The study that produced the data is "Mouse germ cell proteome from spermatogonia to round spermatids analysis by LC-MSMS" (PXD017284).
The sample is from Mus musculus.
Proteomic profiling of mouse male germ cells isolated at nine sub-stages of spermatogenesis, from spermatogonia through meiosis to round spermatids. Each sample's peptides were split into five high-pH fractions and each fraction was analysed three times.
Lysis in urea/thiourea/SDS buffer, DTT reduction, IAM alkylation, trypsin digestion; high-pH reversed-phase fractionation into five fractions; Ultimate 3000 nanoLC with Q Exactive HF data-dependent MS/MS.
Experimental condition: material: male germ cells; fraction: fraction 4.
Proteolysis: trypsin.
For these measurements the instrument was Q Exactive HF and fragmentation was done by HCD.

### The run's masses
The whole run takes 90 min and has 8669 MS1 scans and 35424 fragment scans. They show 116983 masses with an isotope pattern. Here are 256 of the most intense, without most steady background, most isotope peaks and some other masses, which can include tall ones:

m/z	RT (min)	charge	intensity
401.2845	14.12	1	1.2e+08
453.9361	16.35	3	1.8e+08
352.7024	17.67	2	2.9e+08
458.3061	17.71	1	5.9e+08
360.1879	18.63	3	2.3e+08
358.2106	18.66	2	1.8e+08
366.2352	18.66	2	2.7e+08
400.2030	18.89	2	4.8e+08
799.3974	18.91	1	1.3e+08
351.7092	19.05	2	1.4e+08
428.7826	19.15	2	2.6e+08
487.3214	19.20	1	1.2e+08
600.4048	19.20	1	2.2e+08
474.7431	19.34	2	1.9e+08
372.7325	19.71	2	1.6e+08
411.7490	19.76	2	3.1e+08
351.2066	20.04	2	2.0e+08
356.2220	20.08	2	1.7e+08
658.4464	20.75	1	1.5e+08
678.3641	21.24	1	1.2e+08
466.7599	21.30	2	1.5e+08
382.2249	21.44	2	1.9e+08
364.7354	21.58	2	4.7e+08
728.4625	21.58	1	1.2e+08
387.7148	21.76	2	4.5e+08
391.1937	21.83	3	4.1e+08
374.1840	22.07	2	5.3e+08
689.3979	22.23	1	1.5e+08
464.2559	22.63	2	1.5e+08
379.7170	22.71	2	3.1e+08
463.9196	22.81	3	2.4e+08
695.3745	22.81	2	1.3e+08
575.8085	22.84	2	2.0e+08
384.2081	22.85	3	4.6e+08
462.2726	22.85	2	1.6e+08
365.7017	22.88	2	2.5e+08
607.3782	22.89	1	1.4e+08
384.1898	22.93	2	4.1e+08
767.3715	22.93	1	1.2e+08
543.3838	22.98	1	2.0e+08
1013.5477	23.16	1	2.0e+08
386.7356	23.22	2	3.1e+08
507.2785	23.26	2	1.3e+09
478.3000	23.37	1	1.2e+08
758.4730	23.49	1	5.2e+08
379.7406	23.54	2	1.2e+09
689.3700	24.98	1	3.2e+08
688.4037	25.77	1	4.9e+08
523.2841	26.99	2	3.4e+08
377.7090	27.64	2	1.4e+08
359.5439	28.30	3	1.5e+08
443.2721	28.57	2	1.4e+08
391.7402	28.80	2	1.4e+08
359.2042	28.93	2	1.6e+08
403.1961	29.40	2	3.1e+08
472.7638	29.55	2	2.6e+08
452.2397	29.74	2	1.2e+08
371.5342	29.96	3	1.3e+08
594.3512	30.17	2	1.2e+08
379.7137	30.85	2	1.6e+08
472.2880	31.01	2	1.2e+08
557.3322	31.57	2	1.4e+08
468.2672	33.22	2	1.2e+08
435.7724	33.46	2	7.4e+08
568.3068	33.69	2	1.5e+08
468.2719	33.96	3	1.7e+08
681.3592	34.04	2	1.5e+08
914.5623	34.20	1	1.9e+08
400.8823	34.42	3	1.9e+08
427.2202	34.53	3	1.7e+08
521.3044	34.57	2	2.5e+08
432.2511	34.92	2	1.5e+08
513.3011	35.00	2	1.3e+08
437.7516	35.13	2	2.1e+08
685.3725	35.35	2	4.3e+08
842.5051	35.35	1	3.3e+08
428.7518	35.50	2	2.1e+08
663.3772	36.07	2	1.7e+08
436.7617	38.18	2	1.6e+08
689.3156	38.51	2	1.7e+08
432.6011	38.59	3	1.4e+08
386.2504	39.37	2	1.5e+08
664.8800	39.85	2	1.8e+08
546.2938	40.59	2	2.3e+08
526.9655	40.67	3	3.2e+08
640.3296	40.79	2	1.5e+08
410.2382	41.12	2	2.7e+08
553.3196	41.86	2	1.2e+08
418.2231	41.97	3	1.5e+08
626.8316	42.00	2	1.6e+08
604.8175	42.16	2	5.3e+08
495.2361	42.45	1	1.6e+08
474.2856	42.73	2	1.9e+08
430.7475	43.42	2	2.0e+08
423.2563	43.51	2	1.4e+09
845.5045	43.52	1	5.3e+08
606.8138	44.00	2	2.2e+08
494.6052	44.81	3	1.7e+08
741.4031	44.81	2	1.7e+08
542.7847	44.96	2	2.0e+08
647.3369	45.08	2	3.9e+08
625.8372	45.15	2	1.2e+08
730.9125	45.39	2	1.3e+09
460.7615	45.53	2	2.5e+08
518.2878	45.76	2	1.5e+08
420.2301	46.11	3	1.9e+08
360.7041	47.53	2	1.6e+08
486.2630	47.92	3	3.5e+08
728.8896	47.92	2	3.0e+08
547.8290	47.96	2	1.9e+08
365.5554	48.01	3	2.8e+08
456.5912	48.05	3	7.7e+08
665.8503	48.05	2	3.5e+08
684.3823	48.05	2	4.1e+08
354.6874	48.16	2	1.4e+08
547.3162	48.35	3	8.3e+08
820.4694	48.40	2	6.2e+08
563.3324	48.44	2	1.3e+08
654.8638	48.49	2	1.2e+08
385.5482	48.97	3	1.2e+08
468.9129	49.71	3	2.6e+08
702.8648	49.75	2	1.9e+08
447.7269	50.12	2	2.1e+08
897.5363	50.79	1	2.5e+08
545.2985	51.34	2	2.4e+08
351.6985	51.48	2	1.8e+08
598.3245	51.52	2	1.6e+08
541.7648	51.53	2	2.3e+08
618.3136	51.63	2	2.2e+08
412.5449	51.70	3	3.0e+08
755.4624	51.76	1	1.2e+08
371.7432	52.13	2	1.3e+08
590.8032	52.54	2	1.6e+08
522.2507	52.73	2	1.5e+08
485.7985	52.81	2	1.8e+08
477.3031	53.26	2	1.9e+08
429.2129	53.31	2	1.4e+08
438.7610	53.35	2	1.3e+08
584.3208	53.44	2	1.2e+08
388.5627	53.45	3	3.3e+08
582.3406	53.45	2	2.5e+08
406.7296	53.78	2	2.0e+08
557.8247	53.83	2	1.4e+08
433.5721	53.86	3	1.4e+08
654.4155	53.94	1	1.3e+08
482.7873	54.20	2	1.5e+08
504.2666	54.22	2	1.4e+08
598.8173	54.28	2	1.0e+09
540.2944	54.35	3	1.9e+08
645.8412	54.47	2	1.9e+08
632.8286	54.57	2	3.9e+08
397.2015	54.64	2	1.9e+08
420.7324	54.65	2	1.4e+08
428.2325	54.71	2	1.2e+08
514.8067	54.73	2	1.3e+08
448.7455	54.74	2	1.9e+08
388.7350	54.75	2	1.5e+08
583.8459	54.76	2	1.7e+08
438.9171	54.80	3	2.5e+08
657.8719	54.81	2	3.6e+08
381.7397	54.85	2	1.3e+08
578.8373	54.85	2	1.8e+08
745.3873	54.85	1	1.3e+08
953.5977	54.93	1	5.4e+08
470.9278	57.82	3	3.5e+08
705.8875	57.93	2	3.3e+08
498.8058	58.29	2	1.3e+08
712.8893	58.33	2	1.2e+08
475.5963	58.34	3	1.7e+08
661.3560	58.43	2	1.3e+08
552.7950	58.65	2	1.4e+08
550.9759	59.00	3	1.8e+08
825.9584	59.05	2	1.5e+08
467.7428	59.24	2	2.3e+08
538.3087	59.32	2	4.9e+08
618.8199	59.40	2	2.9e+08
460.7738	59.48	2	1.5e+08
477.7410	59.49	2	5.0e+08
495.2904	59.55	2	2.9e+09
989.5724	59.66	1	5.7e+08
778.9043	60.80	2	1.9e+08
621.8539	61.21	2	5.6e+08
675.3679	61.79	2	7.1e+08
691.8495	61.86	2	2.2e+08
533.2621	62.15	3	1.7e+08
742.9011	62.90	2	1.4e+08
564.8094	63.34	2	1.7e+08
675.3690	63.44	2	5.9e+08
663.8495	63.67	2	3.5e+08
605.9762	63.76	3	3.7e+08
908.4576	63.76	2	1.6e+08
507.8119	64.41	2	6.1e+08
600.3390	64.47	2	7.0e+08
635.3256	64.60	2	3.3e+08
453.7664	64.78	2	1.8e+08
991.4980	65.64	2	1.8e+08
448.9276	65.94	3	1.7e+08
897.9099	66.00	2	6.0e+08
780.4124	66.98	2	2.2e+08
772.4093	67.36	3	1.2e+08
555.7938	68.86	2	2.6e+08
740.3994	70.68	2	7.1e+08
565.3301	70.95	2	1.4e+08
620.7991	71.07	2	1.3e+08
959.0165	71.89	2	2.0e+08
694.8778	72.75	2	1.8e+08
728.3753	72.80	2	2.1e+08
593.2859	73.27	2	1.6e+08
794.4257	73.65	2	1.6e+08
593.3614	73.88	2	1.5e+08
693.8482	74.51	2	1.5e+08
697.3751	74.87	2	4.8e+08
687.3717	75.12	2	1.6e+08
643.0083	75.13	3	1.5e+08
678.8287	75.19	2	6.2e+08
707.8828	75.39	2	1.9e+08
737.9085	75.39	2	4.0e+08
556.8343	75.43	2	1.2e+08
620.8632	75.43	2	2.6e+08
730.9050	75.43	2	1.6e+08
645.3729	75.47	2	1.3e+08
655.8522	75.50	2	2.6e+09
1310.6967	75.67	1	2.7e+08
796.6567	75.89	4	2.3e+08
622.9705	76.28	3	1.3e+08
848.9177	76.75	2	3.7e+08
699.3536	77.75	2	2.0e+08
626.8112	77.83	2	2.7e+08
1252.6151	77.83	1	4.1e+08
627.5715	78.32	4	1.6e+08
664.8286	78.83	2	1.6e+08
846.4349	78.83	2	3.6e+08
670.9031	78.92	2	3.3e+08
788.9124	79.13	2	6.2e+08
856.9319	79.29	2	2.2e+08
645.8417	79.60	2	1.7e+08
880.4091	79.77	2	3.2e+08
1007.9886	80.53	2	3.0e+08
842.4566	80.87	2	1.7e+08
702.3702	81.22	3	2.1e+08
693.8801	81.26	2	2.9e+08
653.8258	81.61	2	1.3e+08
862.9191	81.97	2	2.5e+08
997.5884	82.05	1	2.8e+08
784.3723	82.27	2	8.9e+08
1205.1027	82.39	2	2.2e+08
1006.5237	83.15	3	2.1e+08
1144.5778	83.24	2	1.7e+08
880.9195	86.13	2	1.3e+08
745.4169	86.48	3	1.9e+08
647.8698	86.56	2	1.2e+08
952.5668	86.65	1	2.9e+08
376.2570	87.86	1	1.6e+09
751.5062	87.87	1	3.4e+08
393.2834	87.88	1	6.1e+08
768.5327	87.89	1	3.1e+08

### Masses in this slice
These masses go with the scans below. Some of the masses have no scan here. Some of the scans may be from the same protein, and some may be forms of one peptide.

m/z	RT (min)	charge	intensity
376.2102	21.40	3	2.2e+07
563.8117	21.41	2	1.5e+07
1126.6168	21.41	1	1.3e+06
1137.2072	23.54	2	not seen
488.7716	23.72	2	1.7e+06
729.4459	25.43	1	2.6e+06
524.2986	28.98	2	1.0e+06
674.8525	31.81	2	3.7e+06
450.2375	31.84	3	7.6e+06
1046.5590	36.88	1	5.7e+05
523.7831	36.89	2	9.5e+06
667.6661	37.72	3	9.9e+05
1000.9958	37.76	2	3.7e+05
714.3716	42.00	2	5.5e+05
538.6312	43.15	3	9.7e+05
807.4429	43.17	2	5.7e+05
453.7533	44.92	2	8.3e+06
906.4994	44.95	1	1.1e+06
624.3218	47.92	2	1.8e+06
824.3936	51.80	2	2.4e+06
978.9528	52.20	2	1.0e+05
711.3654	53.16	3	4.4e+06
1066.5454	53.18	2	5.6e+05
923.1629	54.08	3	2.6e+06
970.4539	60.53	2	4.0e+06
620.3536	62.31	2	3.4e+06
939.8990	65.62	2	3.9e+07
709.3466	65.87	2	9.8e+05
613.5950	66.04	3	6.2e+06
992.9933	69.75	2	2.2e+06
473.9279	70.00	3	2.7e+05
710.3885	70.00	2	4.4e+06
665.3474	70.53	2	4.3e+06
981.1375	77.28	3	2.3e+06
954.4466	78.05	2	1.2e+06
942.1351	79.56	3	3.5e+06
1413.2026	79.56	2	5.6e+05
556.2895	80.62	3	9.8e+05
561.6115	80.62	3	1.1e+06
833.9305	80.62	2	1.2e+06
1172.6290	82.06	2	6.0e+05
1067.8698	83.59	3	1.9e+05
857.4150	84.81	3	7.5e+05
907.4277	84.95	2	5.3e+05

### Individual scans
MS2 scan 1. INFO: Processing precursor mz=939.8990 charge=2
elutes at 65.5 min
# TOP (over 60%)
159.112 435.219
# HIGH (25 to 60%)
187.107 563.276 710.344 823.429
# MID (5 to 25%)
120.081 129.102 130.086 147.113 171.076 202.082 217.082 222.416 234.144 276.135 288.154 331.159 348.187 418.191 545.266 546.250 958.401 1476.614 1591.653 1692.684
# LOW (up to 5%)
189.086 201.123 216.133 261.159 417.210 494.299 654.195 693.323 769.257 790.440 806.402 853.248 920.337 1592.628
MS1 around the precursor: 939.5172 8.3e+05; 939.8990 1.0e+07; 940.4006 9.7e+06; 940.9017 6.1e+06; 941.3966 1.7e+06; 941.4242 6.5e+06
Ranking: unknown

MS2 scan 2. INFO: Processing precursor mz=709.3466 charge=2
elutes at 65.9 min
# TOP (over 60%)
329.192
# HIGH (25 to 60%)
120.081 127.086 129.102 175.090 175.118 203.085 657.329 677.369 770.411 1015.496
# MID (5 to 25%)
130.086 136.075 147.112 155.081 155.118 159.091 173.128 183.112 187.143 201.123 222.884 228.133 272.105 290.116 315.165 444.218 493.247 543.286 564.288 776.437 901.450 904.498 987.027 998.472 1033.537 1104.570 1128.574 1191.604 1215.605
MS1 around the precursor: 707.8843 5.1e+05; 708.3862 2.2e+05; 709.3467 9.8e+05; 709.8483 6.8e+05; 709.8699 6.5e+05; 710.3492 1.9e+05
Ranking:
#1 AMSLNMLNVDGPR (0.99)
Source protein: Kinesin light chain 3 (Klc3, Q91W40)
Interpreted peaks:
ion	m/z
int. GP-CO	127.086
int. GP	155.081
int. SL-CO	173.128
a2	175.090
y1	175.118
int. SL-H2O	183.112
int. SL	201.123
b2	203.085
b3-H2O	272.105
b3	290.116
y3	329.192
y4	444.218
y5	543.286
y6	657.329
y7	770.411
y8	901.450
y9-NH3	998.472
y9	1015.496
y10	1128.574
y11	1215.605
Probable second peptide in the scan: GAVSAEQVIAGFNR (2+), giving b3 228.133, b4 315.165, y4 493.247, y5 564.288, y6 677.369, y7 776.437, y8 904.498, y9 1033.537, y10 1104.570, y11 1191.604

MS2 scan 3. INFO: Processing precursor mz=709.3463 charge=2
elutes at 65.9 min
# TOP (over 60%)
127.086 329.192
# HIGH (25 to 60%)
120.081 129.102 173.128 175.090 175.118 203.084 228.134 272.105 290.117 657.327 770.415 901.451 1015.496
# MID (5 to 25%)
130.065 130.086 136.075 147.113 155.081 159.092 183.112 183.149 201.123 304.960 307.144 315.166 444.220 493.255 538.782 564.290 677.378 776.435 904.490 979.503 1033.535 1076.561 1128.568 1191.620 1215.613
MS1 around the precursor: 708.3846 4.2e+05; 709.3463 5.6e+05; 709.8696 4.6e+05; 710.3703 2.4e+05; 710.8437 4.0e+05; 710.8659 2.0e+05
Same precursor as scan 2 and at about the same time. Shared peaks include that scan's y3, y4, y6, y7, y8, y9, y10 and y11.
Ranking:
#1 AMSLNMLNVDGPR (0.99)
Source protein: Kinesin light chain 3 (Klc3, Q91W40)
Interpreted peaks:
ion	m/z
int. GP-CO	127.086
int. GP	155.081
int. SL-CO	173.128
a2	175.090
y1	175.118
int. SL-H2O	183.112
int. SL	201.123
b2	203.084
b3-H2O	272.105
b3	290.117
y3	329.192
y4	444.220
y6	657.327
y7	770.415
y8	901.451
y9	1015.496
y10	1128.568
y11	1215.613
Probable second peptide in the scan: GAVSAEQVIAGFNR (2+), giving b3 228.134, b4 315.166, y5 564.290, y7 776.435, y9 1033.535

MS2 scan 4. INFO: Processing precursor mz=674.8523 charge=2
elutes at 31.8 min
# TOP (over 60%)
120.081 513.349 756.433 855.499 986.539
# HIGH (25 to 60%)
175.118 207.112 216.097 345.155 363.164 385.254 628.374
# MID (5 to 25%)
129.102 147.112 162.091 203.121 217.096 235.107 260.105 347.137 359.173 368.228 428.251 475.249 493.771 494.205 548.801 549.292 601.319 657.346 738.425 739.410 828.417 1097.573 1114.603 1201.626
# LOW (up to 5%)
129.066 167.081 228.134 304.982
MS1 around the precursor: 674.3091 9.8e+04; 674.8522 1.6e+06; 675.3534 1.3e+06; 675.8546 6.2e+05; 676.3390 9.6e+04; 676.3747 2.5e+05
Ranking:
#1 FSQMVQDKPLR (0.99)
Source protein: Coiled-coil domain-containing protein 86 (Ccdc86, Q9JJ89)
Interpreted peaks:
ion	m/z
imm(F)	120.081
y1	175.118
a2	207.112
int. SQ	216.097
b2-H2O	217.096
int. VQ	228.134
b2	235.107
int. QM	260.105
b3-H2O	345.155
int. SQM	347.137
int. QMV	359.173
b3	363.164
y3-NH3	368.228
y3	385.254
y7++	428.251
y8++	493.771
b4	494.205
y4	513.349
y9-H2O++	548.801
y9-NH3++	549.292
y10++	601.319
y5	628.374
y6-H2O	738.425
y6-NH3	739.410
y6	756.433
y7	855.499
y8	986.539
y9-NH3	1097.573
y9	1114.603
y10	1201.626

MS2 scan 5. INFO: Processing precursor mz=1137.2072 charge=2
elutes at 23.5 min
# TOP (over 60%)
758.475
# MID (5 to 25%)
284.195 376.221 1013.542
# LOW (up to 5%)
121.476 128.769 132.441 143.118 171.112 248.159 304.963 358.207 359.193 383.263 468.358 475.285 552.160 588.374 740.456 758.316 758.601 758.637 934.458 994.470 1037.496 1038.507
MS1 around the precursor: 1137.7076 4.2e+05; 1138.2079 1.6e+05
Ranking: no reliable match

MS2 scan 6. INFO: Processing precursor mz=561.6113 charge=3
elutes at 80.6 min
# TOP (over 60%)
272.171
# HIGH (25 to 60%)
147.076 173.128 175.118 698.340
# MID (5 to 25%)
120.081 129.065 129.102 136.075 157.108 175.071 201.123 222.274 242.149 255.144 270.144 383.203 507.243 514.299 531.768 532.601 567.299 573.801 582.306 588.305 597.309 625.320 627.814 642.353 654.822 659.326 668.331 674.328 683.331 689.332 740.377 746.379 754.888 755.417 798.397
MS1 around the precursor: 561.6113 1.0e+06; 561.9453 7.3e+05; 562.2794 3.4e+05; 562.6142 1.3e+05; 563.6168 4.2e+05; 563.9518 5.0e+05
Ranking:
#1 SSLSDISSLLQIEPR with a calcium ion in place of two protons (+37.947 Da); the site is not settled (0.90)
Source protein: Mitochondrial import receptor subunit TOM34 (Tomm34, Q9CYG7)
Interpreted peaks:
ion	m/z
a2	147.076
y1-H2O	157.108
int. SL-CO	173.128
b2	175.071
y1	175.118
int. SL	201.123
int. LQ	242.149
y2-NH3	255.144
b3-H2O	270.144
y2	272.171
y3-H2O	383.203
y4	514.299
y14+++	532.601
y5	642.353
y11++	654.822
y12-H2O++	689.332
y12++	698.340
y13++	754.888
y14++	798.397

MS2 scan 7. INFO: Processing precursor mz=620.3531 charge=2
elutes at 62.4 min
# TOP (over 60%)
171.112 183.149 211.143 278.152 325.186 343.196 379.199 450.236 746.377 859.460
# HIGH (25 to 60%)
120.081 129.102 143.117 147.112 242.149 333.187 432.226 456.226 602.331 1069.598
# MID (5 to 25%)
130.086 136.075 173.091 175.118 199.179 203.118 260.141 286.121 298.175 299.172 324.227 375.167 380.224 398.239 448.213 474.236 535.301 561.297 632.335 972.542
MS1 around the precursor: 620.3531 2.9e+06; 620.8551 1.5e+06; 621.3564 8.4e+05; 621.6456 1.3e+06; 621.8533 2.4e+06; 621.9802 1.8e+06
Ranking:
#1 AVPLINAIDTGR (0.99)
Source protein: COMM domain-containing protein 10 (Commd10, Q8JZY2)
Interpreted peaks:
ion	m/z
a2	143.117
b2	171.112
y1	175.118
int. INA	299.172
int. PLI	324.227
y3	333.187
y4	448.213
y10++	535.301
y5	561.297
y6	632.335
y7	746.377
y8	859.460
y9	972.542
y10	1069.598

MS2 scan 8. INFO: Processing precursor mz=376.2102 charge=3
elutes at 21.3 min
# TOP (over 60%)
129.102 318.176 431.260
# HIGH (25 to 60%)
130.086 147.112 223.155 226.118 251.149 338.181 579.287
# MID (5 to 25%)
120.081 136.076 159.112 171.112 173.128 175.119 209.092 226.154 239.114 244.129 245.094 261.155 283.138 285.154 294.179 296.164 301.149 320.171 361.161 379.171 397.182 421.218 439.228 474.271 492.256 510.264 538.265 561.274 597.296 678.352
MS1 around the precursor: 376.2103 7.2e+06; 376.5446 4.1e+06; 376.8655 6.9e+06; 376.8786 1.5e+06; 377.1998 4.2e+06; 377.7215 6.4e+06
Ranking:
#1 SLHTASVIGNK (0.99)
Source protein: Host cell factor 2 (Hcfc2, Q9D968)
Interpreted peaks:
ion	m/z
y1-H2O	129.102
y1-NH3	130.086
y1	147.112
int. IG	171.112
a2	173.128
int. LH-CO	223.155
int. HT	239.114
y2-NH3	244.129
int. LH	251.149
y2	261.155
int. IGN	285.154
y3-NH3	301.149
y3	318.176
b3-H2O	320.171
b3	338.181
int. HTAS	397.182
b4-H2O	421.218
y4	431.260
b4	439.228
b5-H2O	492.256
b5	510.264
b6-H2O	579.287
b6	597.296
b7-H2O	678.352

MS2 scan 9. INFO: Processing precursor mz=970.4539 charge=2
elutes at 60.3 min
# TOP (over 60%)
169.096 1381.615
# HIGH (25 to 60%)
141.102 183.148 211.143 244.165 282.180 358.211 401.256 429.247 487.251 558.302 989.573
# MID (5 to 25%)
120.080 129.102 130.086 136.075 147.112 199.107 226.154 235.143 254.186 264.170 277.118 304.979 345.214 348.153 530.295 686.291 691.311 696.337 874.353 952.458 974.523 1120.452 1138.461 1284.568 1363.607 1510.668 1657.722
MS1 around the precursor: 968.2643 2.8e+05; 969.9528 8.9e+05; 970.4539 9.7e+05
Ranking:
#1 APIFEPGGSMQQGMYTPK isolated at M+1 (0.99)
Source protein: E3 ubiquitin-protein ligase UBR3 (Ubr3, Q5U430)
Interpreted peaks:
ion	m/z
imm(F)	120.080
y1-H2O	129.102
y1-NH3	130.086
imm(Y)	136.075
a2	141.102
y1	147.112
b2	169.096
int. PI-CO	183.148
int. TP	199.107
int. PI	211.143
y2-H2O	226.154
y2	244.165
a3	254.186
b3-H2O	264.170
int. FE	277.118
b3	282.180
y3	345.214
int. PIF	358.211
a4	401.256
b4	429.247
int. PIFE	487.251
y13++	691.311
y6	696.337
y8	952.458
y12	1284.568
y13-H2O	1363.607
y13	1381.615
y14	1510.668
y15	1657.722

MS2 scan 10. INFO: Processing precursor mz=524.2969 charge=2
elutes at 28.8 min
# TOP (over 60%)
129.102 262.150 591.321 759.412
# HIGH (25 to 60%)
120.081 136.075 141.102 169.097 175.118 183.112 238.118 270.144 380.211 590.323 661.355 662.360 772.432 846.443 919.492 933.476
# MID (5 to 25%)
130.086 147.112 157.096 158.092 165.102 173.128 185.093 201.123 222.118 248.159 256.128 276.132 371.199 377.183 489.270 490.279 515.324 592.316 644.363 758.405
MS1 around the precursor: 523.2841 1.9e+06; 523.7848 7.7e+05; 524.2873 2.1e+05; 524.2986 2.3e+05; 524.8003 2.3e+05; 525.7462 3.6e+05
Ranking:
#1 KFQEIINR (0.99)
Source protein: E3 ubiquitin-protein ligase UBR3 (Ubr3, Q5U430)
Interpreted peaks:
ion	m/z
imm(F)	120.081
y1-NH3	158.092
y1	175.118
y4	515.324
y5	644.363
y6	772.432
y7	919.492

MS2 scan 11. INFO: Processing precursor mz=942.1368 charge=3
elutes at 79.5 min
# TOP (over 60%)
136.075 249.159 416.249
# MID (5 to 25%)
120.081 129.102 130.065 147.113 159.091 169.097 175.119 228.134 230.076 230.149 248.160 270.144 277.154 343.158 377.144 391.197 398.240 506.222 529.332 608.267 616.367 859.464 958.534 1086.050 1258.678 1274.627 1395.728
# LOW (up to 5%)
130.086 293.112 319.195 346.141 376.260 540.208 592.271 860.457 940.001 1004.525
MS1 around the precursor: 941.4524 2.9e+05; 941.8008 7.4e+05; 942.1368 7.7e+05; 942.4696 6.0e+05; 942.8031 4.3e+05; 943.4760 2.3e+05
Ranking:
#1 YLNDFYELELQHGSGVVGWSIPATK isolated at M+1 (0.99)
Source protein: Host cell factor 2 (Hcfc2, Q9D968)
Interpreted peaks:
ion	m/z
imm(F)	120.081
y1-H2O	129.102
y1-NH3	130.086
imm(Y)	136.075
y1	147.113
imm(W)	159.091
int. PA	169.097
int. LN	228.134
int. ND	230.076
y2-H2O	230.149
y2	248.160
a2	249.159
int. PAT	270.144
b2	277.154
int. YE	293.112
y3	319.195
int. LND	343.158
int. NDF	377.144
b3	391.197
y4-H2O	398.240
y4	416.249
b4	506.222
y5	529.332
int. NDFY	540.208
y6	616.367
y8	859.464
y18++	940.001
y9	958.534
y19++	1004.525
y20++	1086.050
y13	1258.678
y14	1395.728

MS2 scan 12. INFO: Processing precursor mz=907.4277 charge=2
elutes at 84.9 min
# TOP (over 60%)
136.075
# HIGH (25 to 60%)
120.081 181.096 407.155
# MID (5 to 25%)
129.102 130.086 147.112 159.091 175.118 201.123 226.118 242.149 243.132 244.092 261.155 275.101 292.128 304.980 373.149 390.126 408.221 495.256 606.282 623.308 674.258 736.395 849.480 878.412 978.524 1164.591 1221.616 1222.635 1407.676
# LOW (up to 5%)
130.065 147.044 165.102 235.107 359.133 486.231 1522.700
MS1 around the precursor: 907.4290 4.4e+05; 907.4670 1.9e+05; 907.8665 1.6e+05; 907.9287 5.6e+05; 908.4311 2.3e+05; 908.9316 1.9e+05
Ranking:
#1 YQDWGWEILQSFNK (0.99)
Source protein: Endoplasmic reticulum mannosyl-oligosaccharide 1,2-alpha-mannosidase (Man1b1, A2AJ15)
Interpreted peaks:
ion	m/z
imm(F)	120.081
y1-H2O	129.102
y1-NH3	130.086
imm(Y)	136.075
y1	147.112
imm(W)	159.091
int. SF	235.107
int. LQ	242.149
int. EI	243.132
int. QD	244.092
y2	261.155
b2-NH3	275.101
b2	292.128
int. DWG	359.133
int. GWE	373.149
b3-NH3	390.126
b3	407.155
y3	408.221
int. GWEI	486.231
y4	495.256
y5-NH3	606.282
y5	623.308
y6	736.395
y7	849.480
y8	978.524
y9	1164.591
y10	1221.616

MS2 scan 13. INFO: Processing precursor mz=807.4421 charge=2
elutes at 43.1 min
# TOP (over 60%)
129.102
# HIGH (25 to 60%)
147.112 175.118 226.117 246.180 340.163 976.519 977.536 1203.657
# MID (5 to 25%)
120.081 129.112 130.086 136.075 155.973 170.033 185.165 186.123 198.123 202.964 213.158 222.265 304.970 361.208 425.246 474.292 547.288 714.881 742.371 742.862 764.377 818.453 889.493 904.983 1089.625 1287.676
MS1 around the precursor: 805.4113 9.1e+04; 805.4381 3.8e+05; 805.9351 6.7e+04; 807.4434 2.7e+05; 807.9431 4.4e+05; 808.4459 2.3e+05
Ranking:
#1 GKPQNLSASASVLDVK (0.99)
Source protein: Sal-like protein 4 (Sall4, Q8BX22)
Interpreted peaks:
ion	m/z
y1-H2O	129.102
y1-NH3	130.086
y1	147.112
b2	186.123
y2	246.180
int. PQN	340.163
y3	361.208
y4	474.292
y14++	714.881
y8	818.453
y9	889.493
y10	976.519
y11	1089.625
y12	1203.657

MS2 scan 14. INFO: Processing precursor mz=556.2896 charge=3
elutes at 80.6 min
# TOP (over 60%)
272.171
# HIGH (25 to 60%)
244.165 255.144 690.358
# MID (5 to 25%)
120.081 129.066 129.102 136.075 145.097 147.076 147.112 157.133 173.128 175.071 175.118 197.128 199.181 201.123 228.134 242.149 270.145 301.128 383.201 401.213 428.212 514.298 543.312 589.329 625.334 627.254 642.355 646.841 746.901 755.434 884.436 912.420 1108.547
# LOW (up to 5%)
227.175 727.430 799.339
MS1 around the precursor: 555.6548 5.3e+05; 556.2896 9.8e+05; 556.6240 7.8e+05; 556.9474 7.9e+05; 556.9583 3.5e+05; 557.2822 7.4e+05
Against scan 6, this peptide measures about 15.97 Da lighter. The peaks in common include that scan's b2, y1, y2, y4 and y5. Moved by the same mass, divided by the ion's charge: scan 6's y11++ to 646.841, y12++ to 690.358, y13++ to 746.901.
Ranking:
#1 SSLSDISSLLQIEPR with a sodium ion in place of a proton (+21.982 Da) (unlocalised) (0.90)
Source protein: Mitochondrial import receptor subunit TOM34 (Tomm34, Q9CYG7)
Interpreted peaks:
ion	m/z
a2	147.076
int. SL-CO	173.128
b2	175.071
y1	175.118
int. LL-CO	199.181
int. SL	201.123
int. LL	227.175
int. LQ	242.149
y2-NH3	255.144
b3-H2O	270.145
y2	272.171
y3-H2O	383.201
y3	401.213
y4	514.298
y5-NH3	625.334
y5	642.355
y11++	646.841
y12++	690.358
y13++	746.901
y6	755.434
b8	799.339
a9	884.436
b9	912.420

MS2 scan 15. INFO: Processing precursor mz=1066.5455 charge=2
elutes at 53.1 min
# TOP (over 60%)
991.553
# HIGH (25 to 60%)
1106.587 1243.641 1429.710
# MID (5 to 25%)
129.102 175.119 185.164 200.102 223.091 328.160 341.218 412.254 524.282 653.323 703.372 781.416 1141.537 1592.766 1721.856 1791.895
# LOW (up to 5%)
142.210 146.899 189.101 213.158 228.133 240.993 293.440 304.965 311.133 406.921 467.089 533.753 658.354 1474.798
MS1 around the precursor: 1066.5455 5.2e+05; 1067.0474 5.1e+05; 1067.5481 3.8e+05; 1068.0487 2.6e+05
Ranking:
#1 LVQAQYWHDPIKESVYR (0.99)
Source protein: Palmitoyl-protein thioesterase 1 (Ppt1, O88531)
Interpreted peaks:
ion	m/z
y1	175.119
a2	185.164
int. QA	200.102
b2	213.158
int. VQ	228.133
int. QAQ	328.160
b3	341.218
b4	412.254
y4	524.282
y5	653.323
b6	703.372
y6	781.416
y8	991.553
y9	1106.587
b9	1141.537
y10	1243.641
y11	1429.710
y12	1592.766
y14	1791.895

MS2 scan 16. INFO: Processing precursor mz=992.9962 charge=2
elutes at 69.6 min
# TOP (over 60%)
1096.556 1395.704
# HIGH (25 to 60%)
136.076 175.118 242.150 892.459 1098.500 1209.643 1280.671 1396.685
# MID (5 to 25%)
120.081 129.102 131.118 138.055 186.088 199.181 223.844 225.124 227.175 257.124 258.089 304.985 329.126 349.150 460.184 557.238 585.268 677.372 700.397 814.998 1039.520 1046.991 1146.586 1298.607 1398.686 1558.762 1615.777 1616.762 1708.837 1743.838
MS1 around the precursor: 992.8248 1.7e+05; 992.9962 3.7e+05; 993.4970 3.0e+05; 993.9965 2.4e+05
Ranking:
#1 LQQGYN(deam)AIGFSQGGQFLR (0.99)
Source protein: Palmitoyl-protein thioesterase 1 (Ppt1, O88531)
Interpreted peaks:
ion	m/z
imm(F)	120.081
imm(Y)	136.076
y1	175.118
int. QG	186.088
b2-NH3	225.124
b2	242.150
int. QQ	257.124
int. QGY	349.150
y6	677.372
y8	892.459
y9	1039.520
y10	1096.556
y11	1209.643
y12	1280.671
y13	1395.704
y14	1558.762
y15	1615.777
y16	1743.838

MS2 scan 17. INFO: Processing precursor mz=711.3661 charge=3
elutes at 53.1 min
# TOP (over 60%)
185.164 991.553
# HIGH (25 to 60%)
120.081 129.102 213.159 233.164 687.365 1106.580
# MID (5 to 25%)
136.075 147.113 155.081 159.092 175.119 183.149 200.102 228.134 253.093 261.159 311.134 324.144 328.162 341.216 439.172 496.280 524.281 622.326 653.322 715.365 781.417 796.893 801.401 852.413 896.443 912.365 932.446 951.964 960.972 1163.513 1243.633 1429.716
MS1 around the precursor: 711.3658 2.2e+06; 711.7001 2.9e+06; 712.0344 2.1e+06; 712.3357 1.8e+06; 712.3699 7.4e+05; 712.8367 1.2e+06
The same neutral mass as scan 15, in a different charge state and at about the same time. Recurring here: that scan's y1, y4, y5, y6, y8, y9, y10 and y11.
Ranking:
#1 LVQAQYWHDPIKESVYR (0.99)
Source protein: Palmitoyl-protein thioesterase 1 (Ppt1, O88531)
Interpreted peaks:
ion	m/z
imm(Y)	136.075
imm(W)	159.092
y1	175.119
a2	185.164
int. QA	200.102
b2	213.159
int. VQ	228.134
int. HD	253.093
int. WH	324.144
int. QAQ	328.162
b3	341.216
int. WHD	439.172
y8++	496.280
y4	524.281
y10++	622.326
y5	653.322
y11++	715.365
y6	781.417
y12++	796.893
y13-NH3++	852.413
y14++	896.443
y15-NH3++	951.964
y8	991.553
y9	1106.580
y10	1243.633
y11	1429.716

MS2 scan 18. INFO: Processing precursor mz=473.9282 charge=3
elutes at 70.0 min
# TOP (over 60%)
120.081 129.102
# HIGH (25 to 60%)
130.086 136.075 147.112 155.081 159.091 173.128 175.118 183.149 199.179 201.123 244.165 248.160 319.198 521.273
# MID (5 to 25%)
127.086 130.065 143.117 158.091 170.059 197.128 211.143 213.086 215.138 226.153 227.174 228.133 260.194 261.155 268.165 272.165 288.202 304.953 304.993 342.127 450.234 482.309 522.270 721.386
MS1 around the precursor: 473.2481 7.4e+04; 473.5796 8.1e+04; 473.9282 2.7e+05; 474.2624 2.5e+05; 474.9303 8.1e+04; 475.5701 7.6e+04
Ranking:
#1 LIEETISIAMATK (0.99)
Source protein: Golgi SNAP receptor complex member 1 (Gosr1, O88630)
Interpreted peaks:
ion	m/z
y1-H2O	129.102
y1-NH3	130.086
y1	147.112
a2	199.179
b2	227.174
y2	248.160
y3	319.198
y4	450.234
y5	521.273
y7	721.386

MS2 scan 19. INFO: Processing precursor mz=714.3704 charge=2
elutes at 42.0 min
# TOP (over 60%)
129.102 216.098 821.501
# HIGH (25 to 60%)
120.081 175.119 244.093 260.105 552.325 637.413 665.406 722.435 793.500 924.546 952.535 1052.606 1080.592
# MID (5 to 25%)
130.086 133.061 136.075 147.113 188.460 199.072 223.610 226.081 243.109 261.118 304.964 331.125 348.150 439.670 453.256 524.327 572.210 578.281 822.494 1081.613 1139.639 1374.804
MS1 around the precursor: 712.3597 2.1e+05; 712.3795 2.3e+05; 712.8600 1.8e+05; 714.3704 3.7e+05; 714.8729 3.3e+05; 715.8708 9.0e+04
Ranking:
#1 RAPQVIGVMQSQN (0.99)
Source protein: Cleavage and polyadenylation specificity factor subunit 4 (Cpsf4, Q8BQZ5)
Interpreted peaks:
ion	m/z
y1	133.061
y2-H2O	243.109
y2-NH3	244.093
y2	261.118
y3-NH3	331.125
y3	348.150
b4	453.256
a5	524.327
b5	552.325
a6	637.413
b6	665.406
b7	722.435
a8	793.500
b8	821.501
a9	924.546
b9	952.535
a10	1052.606
b10	1080.592

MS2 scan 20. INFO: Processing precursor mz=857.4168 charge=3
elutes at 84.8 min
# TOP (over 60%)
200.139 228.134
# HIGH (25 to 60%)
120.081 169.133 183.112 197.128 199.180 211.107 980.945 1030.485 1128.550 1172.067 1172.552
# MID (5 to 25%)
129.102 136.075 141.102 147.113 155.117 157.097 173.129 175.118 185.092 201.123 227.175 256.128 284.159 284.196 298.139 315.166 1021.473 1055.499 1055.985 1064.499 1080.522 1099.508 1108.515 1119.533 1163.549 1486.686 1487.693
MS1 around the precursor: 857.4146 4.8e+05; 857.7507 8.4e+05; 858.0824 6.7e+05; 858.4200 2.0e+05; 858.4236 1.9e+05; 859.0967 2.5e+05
Ranking:
#1 NLSPVVSNELLEQAFSQFGPVEK with a calcium ion in place of two protons (+37.947 Da); the site is not settled (0.40)
Source protein: Paraspeckle component 1 (Pspc1, Q8R326), if the peptide is right
Interpreted peaks:
ion	m/z
imm(F)	120.081
y1-H2O	129.102
y1	147.113
int. SP-CO	157.097
int. PV-CO	169.133
int. LS-CO	173.129
int. LS-H2O	183.112
int. SP	185.092
int. PV	197.128
int. LL-CO	199.180
a2	200.139
int. LS	201.123
b2-NH3	211.107
int. LL	227.175
b2	228.134
int. SPV	284.159
b3-NH3	298.139
b3	315.166
y17++	980.945
y18-H2O++	1021.473
y18++	1030.485
y20-H2O++	1119.533
y20++	1128.550
y21-NH3++	1163.549
y21++	1172.067

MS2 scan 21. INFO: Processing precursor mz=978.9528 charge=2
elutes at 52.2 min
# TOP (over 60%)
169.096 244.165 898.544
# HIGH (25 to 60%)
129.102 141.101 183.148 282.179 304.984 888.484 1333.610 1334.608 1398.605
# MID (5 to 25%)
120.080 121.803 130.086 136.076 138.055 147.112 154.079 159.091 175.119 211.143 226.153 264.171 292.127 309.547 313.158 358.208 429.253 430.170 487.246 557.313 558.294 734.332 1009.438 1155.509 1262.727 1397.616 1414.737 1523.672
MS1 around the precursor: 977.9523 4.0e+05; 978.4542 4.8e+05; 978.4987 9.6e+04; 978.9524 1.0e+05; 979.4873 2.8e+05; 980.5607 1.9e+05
Ranking:
#1 APIFEPGGSM(ox)QQGMYTPK isolated at M+2 (0.50)
#2 APIFEPGGSMQQGM(ox)YTPK isolated at M+2 (0.30)
The fragments leave the site open.
Source protein: E3 ubiquitin-protein ligase UBR3 (Ubr3, Q5U430), if the peptide is right
Interpreted peaks (best match):
ion	m/z
imm(F)	120.080
y1-H2O	129.102
y1-NH3	130.086
imm(Y)	136.076
a2	141.101
y1	147.112
b2	169.096
y2-H2O	226.153
y2	244.165
b3-H2O	264.171
b3	282.179
b4	429.253
b5	558.294
y13-CH4SO	1333.610
y13-CH4SO isotope	1334.608
y13	1397.616

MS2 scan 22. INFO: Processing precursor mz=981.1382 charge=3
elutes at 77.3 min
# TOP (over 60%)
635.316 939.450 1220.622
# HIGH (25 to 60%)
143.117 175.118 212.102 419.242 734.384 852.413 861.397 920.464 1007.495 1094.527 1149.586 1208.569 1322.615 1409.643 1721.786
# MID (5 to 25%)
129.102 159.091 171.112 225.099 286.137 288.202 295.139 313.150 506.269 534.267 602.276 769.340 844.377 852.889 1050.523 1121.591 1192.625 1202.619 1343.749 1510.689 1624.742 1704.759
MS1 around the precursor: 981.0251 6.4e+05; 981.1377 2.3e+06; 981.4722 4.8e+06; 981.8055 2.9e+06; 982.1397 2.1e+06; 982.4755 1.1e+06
Ranking:
#1 AVDSSAALHSPLAPNTSNNSSWVTDMLR (0.99)
Source protein: Host cell factor 2 (Hcfc2, Q9D968)
Interpreted peaks:
ion	m/z
a2	143.117
imm(W)	159.091
b2	171.112
y1	175.118
int. PN	212.102
int. HS	225.099
b3	286.137
y2	288.202
int. PNT-H2O	295.139
int. PNT	313.150
y3	419.242
y4	534.267
b7	602.276
y5	635.316
y6	734.384
b9	852.413
y15-NH3++	852.889
y15++	861.397
y7	920.464
b10	939.450
y8	1007.495
y9	1094.527
a12	1121.591
b12	1149.586
a13	1192.625
b13-H2O	1202.619
y10	1208.569
b13	1220.622
y11	1322.615
y12	1409.643
y13	1510.689
y14	1624.742
y15-NH3	1704.759
y15	1721.786

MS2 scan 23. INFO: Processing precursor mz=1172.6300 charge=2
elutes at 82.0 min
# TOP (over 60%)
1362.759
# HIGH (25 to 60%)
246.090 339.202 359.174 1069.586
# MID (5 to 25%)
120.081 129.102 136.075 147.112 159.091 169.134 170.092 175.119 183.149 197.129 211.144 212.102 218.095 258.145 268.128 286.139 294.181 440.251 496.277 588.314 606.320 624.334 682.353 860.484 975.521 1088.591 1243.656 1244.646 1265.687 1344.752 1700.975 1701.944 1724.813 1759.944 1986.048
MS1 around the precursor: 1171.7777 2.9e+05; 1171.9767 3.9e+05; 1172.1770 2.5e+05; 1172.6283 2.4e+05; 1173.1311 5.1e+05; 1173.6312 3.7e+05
Ranking:
#1 NMLPSTPLQPPVPNLLEDIQK (0.90)
Source protein: Protein transport protein Sec24A (Sec24a, Q3U2P1)
Interpreted peaks:
ion	m/z
y1-H2O	129.102
y1	147.112
int. PV-CO	169.134
int. LP-CO	183.149
int. PV	197.129
int. LP	211.144
int. PN	212.102
a2	218.095
b2	246.090
y2-NH3	258.145
int. PST-H2O	268.128
int. PST	286.139
int. PPV	294.181
int. PLQ	339.202
b3	359.174
int. TPLQ	440.251
int. PSTPL	496.277
int. PSTPLQ	624.334
y9	1069.586
y12-H2O	1344.752
y12	1362.759

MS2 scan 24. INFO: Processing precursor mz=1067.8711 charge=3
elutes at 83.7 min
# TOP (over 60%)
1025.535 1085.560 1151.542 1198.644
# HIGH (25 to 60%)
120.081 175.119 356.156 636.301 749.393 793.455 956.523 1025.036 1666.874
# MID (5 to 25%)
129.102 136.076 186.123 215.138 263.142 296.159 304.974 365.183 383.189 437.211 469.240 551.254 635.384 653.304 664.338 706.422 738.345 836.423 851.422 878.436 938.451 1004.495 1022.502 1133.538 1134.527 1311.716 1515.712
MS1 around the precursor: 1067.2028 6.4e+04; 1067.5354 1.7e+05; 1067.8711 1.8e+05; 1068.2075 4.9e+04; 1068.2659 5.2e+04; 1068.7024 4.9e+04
Ranking:
#1 NVDGIHLSWEPPTSPSGNILEYSAYLAIR isolated at M+2 (0.99)
Source protein: Host cell factor 2 (Hcfc2, Q9D968)
Interpreted peaks:
ion	m/z
imm(Y)	136.076
y1	175.119
a2	186.123
int. PPT	296.159
int. PSGN	356.156
int. PPTS	383.189
int. PSGNI	469.240
y5	635.384
y6	706.422
b7	749.393
y7	793.455
b8	836.423
y8	956.523
b9-H2O	1004.495
b9	1022.502
y19++	1025.036
y19++ isotope	1025.535
y9	1085.560
b10-H2O	1133.538
b10-NH3	1134.527
b10	1151.542
y10	1198.644
y11	1311.716
b14-H2O	1515.712
y15	1666.874

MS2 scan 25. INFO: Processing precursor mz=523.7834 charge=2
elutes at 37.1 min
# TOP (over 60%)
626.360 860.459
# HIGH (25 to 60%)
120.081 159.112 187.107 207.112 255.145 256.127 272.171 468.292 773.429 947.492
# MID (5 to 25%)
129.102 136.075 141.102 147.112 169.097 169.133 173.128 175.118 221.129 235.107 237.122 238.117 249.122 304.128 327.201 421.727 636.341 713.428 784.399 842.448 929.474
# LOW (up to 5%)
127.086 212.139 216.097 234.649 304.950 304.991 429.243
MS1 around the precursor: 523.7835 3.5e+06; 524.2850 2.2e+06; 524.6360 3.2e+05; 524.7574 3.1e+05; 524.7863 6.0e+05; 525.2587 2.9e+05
Ranking:
#1 VSSFTGPVPR (0.99)
Source protein: Host cell factor 2 (Hcfc2, Q9D968)
Interpreted peaks:
ion	m/z
imm(F)	120.081
a2	159.112
b2-H2O	169.097
y1	175.118
b2	187.107
int. SF-CO	207.112
int. FT-CO	221.129
int. SF	235.107
int. FT	249.122
y2-NH3	255.145
b3-H2O	256.127
y2	272.171
y8-H2O++	421.727
y4	468.292
y6	626.360
y7	773.429
y8-H2O	842.448
y8	860.459
y9-H2O	929.474
y9	947.492

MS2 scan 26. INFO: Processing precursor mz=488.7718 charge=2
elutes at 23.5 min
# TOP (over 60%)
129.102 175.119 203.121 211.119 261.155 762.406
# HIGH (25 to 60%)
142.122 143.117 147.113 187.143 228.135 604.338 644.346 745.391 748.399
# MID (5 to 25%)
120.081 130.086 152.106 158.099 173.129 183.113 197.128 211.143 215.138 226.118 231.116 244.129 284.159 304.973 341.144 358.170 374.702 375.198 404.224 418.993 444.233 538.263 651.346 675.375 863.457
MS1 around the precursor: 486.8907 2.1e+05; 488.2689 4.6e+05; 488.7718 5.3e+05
Ranking:
#1 LTSASLTQR (0.99)
Source protein: Glutamyl-tRNA(Gln) amidotransferase subunit A, mitochondrial (Qrsl1, Q9CZN8)
Interpreted peaks:
ion	m/z
y1	175.119
a2	187.143
b2-H2O	197.128
b2	215.138
b3-H2O	284.159
y3	404.224
y5	604.338
y6	675.375
y7	762.406
y8	863.457

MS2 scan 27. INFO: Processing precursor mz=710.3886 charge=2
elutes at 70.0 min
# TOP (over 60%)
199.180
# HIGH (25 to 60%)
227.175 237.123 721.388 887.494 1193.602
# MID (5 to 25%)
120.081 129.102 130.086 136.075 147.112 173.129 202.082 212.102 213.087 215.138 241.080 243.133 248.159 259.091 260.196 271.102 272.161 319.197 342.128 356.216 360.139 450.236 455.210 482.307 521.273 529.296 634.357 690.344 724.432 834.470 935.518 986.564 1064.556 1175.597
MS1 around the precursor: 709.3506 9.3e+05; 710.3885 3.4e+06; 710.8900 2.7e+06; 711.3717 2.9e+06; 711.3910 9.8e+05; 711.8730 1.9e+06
Same neutral mass as scan 18, at another charge and at about the same time. Shared peaks include scan 18's b2, y1, y2, y3, y4, y5 and y7.
Ranking:
#1 LIEETISIAMATK (0.99)
Source protein: Golgi SNAP receptor complex member 1 (Gosr1, O88630)
Interpreted peaks:
ion	m/z
y1-H2O	129.102
y1-NH3	130.086
y1	147.112
a2	199.180
int. TI	215.138
b2	227.175
int. EE-H2O	241.080
int. IE	243.133
y2	248.159
int. EE	259.091
int. SIA	272.161
y3	319.197
int. EET-H2O	342.128
b3	356.216
int. EET	360.139
y4	450.236
y5	521.273
y6	634.357
y7	721.388
y8	834.470
y9	935.518
y10	1064.556
y11-H2O	1175.597
y11	1193.602

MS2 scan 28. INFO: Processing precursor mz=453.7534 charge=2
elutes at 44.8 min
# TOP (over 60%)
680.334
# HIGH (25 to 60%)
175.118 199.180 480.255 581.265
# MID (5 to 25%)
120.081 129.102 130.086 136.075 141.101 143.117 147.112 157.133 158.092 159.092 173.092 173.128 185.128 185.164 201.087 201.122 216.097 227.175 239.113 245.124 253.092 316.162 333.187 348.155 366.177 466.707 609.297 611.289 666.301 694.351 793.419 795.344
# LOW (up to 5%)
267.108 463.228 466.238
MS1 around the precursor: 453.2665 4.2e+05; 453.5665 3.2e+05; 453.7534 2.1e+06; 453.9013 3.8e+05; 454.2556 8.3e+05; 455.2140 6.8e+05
Ranking:
#1 LLAEFASR (0.99)
Source protein: E3 ubiquitin-protein ligase UBR3 (Ubr3, Q5U430)
Interpreted peaks:
ion	m/z
imm(F)	120.081
int. LA-CO	157.133
y1-NH3	158.092
int. AE-CO	173.092
y1	175.118
int. LA	185.128
a2	199.180
int. AE	201.087
b2	227.175
y2-NH3	245.124
y3-NH3	316.162
y3	333.187
int. AEF	348.155
y4-NH3	463.228
y4	480.255
y5	609.297
y6	680.334
y7	793.419

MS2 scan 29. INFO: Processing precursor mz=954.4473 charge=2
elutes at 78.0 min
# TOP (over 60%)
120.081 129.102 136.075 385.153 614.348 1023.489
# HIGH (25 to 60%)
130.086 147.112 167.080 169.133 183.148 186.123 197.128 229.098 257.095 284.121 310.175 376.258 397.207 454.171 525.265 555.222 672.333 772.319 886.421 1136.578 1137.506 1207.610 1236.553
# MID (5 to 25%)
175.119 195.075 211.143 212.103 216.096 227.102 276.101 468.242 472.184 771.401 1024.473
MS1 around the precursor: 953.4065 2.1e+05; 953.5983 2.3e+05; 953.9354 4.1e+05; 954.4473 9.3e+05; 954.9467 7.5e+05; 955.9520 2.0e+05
Ranking:
#1 C(pyrocam)LQSTQAIHDVFSQYK (0.75)
Source protein: Actin-histidine N-methyltransferase (Setd3, Q91WC0), if the peptide is right
Interpreted peaks:
ion	m/z
imm(F)	120.081
y1-H2O	129.102
y1-NH3	130.086
imm(Y)	136.075
y1	147.112
int. QS	216.096
a2	229.098
b2	257.095
y2	310.175
b3	385.153
b4-H2O	454.171
b4	472.184
y4	525.265
b5-H2O	555.222
y5	672.333
y6	771.401
b7	772.319
y7	886.421
y8	1023.489
y9	1136.578
y10	1207.610
b11	1236.553

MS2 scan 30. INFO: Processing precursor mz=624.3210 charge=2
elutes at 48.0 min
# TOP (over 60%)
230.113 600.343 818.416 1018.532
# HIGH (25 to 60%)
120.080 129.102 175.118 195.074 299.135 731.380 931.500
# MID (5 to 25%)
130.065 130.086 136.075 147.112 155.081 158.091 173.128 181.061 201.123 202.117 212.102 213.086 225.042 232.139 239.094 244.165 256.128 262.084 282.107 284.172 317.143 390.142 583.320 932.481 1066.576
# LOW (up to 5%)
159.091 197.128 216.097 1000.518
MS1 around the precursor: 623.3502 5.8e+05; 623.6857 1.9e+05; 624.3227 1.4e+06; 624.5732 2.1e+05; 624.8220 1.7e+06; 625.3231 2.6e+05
Ranking:
#1 TQSLSMPASLGR (0.99)
Source protein: Matrin-3 (Matr3, Q8K310)
Interpreted peaks:
ion	m/z
y1-NH3	158.091
int. SL-CO	173.128
y1	175.118
int. SL	201.123
a2	202.117
b2-H2O	212.102
b2-NH3	213.086
int. QS	216.097
b2	230.113
y2	232.139
int. PAS	256.128
b3-H2O	299.135
b3	317.143
y6-NH3	583.320
y6	600.343
y7	731.380
y8	818.416
y9	931.500
y10-H2O	1000.518
y10	1018.532

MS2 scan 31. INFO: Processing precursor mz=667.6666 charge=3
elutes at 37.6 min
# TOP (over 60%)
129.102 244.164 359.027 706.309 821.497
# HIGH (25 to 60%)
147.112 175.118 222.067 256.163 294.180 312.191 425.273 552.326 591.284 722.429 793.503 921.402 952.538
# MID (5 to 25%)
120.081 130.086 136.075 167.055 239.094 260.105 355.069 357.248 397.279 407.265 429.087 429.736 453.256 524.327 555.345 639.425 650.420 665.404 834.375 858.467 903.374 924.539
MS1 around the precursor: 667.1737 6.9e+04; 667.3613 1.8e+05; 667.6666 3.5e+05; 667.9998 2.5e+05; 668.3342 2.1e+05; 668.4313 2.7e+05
Compared with scan 19, this peptide measures about 573.25 Da heavier. Recurring here: scan 19's b4, b5, b6, b7, b8 and b9. Shifted by that mass: scan 19's y1 to 706.309 (y7 here), y2 to 834.375 (y8 here), y3 to 921.402 (y9 here).
Ranking:
#1 RAPQVIGVMQSQN(deam)SSAGNR (0.95)
Source protein: Cleavage and polyadenylation specificity factor subunit 4 (Cpsf4, Q8BQZ5)
Interpreted peaks:
ion	m/z
y1	175.118
b4	453.256
a5	524.327
b5	552.326
y6	591.284
b6	665.404
y7	706.309
b7	722.429
a8	793.503
b8	821.497
y8	834.375
y9	921.402
a9	924.539
b9	952.538

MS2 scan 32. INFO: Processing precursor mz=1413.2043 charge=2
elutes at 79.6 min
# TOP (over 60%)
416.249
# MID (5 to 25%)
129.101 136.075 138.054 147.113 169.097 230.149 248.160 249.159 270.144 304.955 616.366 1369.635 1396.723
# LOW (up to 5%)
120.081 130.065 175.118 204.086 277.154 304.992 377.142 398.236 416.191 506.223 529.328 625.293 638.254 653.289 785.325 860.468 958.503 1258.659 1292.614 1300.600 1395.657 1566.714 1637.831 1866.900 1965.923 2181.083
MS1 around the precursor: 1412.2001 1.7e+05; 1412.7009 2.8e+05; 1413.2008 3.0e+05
Ranking:
#1 YLNDFYELELQHGSGVVGWSIPATK isolated at M+2 (0.60)
#2 YLNDFYELELQ(deam)HGSGVVGWSIPATK isolated at M+1 (0.30)
A deamidated peptide is hard to tell from a heavier isotope of the unmodified one.
Source protein: Host cell factor 2 (Hcfc2, Q9D968)
Interpreted peaks (best match):
ion	m/z
imm(F)	120.081
y1-H2O	129.101
imm(Y)	136.075
y1	147.113
int. PA	169.097
y2-H2O	230.149
y2	248.160
a2	249.159
int. PAT	270.144
b2	277.154
int. NDF	377.142
y4-H2O	398.236
y4	416.249
b4	506.223
y5	529.328
y6	616.366
a5	625.293
b5	653.289
y13	1258.659
b10	1300.600

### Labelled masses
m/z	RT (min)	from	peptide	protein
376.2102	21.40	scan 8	SLHTASVIGNK	Hcfc2
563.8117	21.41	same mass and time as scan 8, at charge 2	SLHTASVIGNK	Hcfc2
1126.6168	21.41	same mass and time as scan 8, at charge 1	SLHTASVIGNK	Hcfc2
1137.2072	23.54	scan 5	not assigned	-
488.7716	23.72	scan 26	LTSASLTQR	Qrsl1
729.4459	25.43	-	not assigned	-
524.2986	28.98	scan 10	KFQEIINR	Ubr3
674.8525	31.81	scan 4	FSQMVQDKPLR	Ccdc86
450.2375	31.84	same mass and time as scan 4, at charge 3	FSQMVQDKPLR	Ccdc86
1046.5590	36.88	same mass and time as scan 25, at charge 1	VSSFTGPVPR	Hcfc2
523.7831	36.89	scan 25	VSSFTGPVPR	Hcfc2
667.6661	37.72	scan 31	RAPQVIGVMQSQN(deam)SSAGNR	Cpsf4
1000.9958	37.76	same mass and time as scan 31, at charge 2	RAPQVIGVMQSQN(deam)SSAGNR	Cpsf4
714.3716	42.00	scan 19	RAPQVIGVMQSQN	Cpsf4
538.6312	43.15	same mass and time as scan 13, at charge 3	GKPQNLSASASVLDVK	Sall4
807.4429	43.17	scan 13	GKPQNLSASASVLDVK	Sall4
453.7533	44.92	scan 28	LLAEFASR	Ubr3
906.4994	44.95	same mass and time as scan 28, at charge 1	LLAEFASR	Ubr3
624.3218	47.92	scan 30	TQSLSMPASLGR	Matr3
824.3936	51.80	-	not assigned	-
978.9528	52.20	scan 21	APIFEPGGSM(ox)QQGMYTPK isolated at M+2 (uncertain)	Ubr3, if the peptide is right
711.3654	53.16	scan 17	LVQAQYWHDPIKESVYR	Ppt1
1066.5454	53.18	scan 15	LVQAQYWHDPIKESVYR	Ppt1
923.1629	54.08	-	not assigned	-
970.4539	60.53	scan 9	APIFEPGGSMQQGMYTPK isolated at M+1	Ubr3
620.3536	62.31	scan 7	AVPLINAIDTGR	Commd10
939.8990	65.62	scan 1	not assigned	-
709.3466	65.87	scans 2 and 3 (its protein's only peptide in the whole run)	AMSLNMLNVDGPR	Klc3 (rests on one peptide)
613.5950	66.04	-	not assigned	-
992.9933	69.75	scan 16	LQQGYN(deam)AIGFSQGGQFLR	Ppt1
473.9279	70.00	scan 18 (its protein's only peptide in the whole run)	LIEETISIAMATK	Gosr1 (rests on one peptide)
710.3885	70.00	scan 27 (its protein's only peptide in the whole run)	LIEETISIAMATK	Gosr1 (rests on one peptide)
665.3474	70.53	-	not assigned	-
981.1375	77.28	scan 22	AVDSSAALHSPLAPNTSNNSSWVTDMLR	Hcfc2
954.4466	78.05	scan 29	C(pyrocam)LQSTQAIHDVFSQYK (uncertain)	Setd3, if the peptide is right
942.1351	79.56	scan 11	YLNDFYELELQHGSGVVGWSIPATK isolated at M+1	Hcfc2
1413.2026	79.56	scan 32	YLNDFYELELQHGSGVVGWSIPATK isolated at M+2 (uncertain)	Hcfc2
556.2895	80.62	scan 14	SSLSDISSLLQIEPR and a sodium ion in place of a proton (+21.982 Da), position not fixed by the fragments	Tomm34
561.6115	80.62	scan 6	SSLSDISSLLQIEPR plus a calcium ion in place of two protons (+37.947 Da), site not determined	Tomm34
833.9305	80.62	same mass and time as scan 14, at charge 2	SSLSDISSLLQIEPR with a sodium ion in place of a proton (+21.982 Da); the site is not settled	Tomm34
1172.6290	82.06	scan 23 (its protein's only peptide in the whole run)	NMLPSTPLQPPVPNLLEDIQK	Sec24a (rests on one peptide)
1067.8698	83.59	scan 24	NVDGIHLSWEPPTSPSGNILEYSAYLAIR isolated at M+2	Hcfc2
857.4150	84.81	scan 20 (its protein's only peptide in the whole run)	NLSPVVSNELLEQAFSQFGPVEK, carrying a calcium ion in place of two protons (+37.947 Da) at an undetermined site (only a guess)	Pspc1, if the peptide is right (rests on one peptide)
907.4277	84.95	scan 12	YQDWGWEILQSFNK	Man1b1

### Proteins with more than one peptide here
- Scans 8, 11, 22, 24, 25 and 32: 5 peptides of Host cell factor 2 (Hcfc2, Q9D968). These scans cover residues 12-21, 159-183, 246-256, 456-483 and 618-646 of its 722 residues.
- Scans 9, 10 and 28: 3 peptides of E3 ubiquitin-protein ligase UBR3 (Ubr3, Q5U430). These scans cover residues 838-855, 1045-1052 and 1193-1200 of its 1889 residues. Scan 21 may belong here too.
- Scans 15, 16 and 17: 2 peptides of Palmitoyl-protein thioesterase 1 (Ppt1, O88531). These scans cover residues 105-122 and 180-196 of its 306 residues.
- Scans 19 and 31: 2 peptides of Cleavage and polyadenylation specificity factor subunit 4 (Cpsf4, Q8BQZ5). These scans cover residues 159-177 of its 211 residues.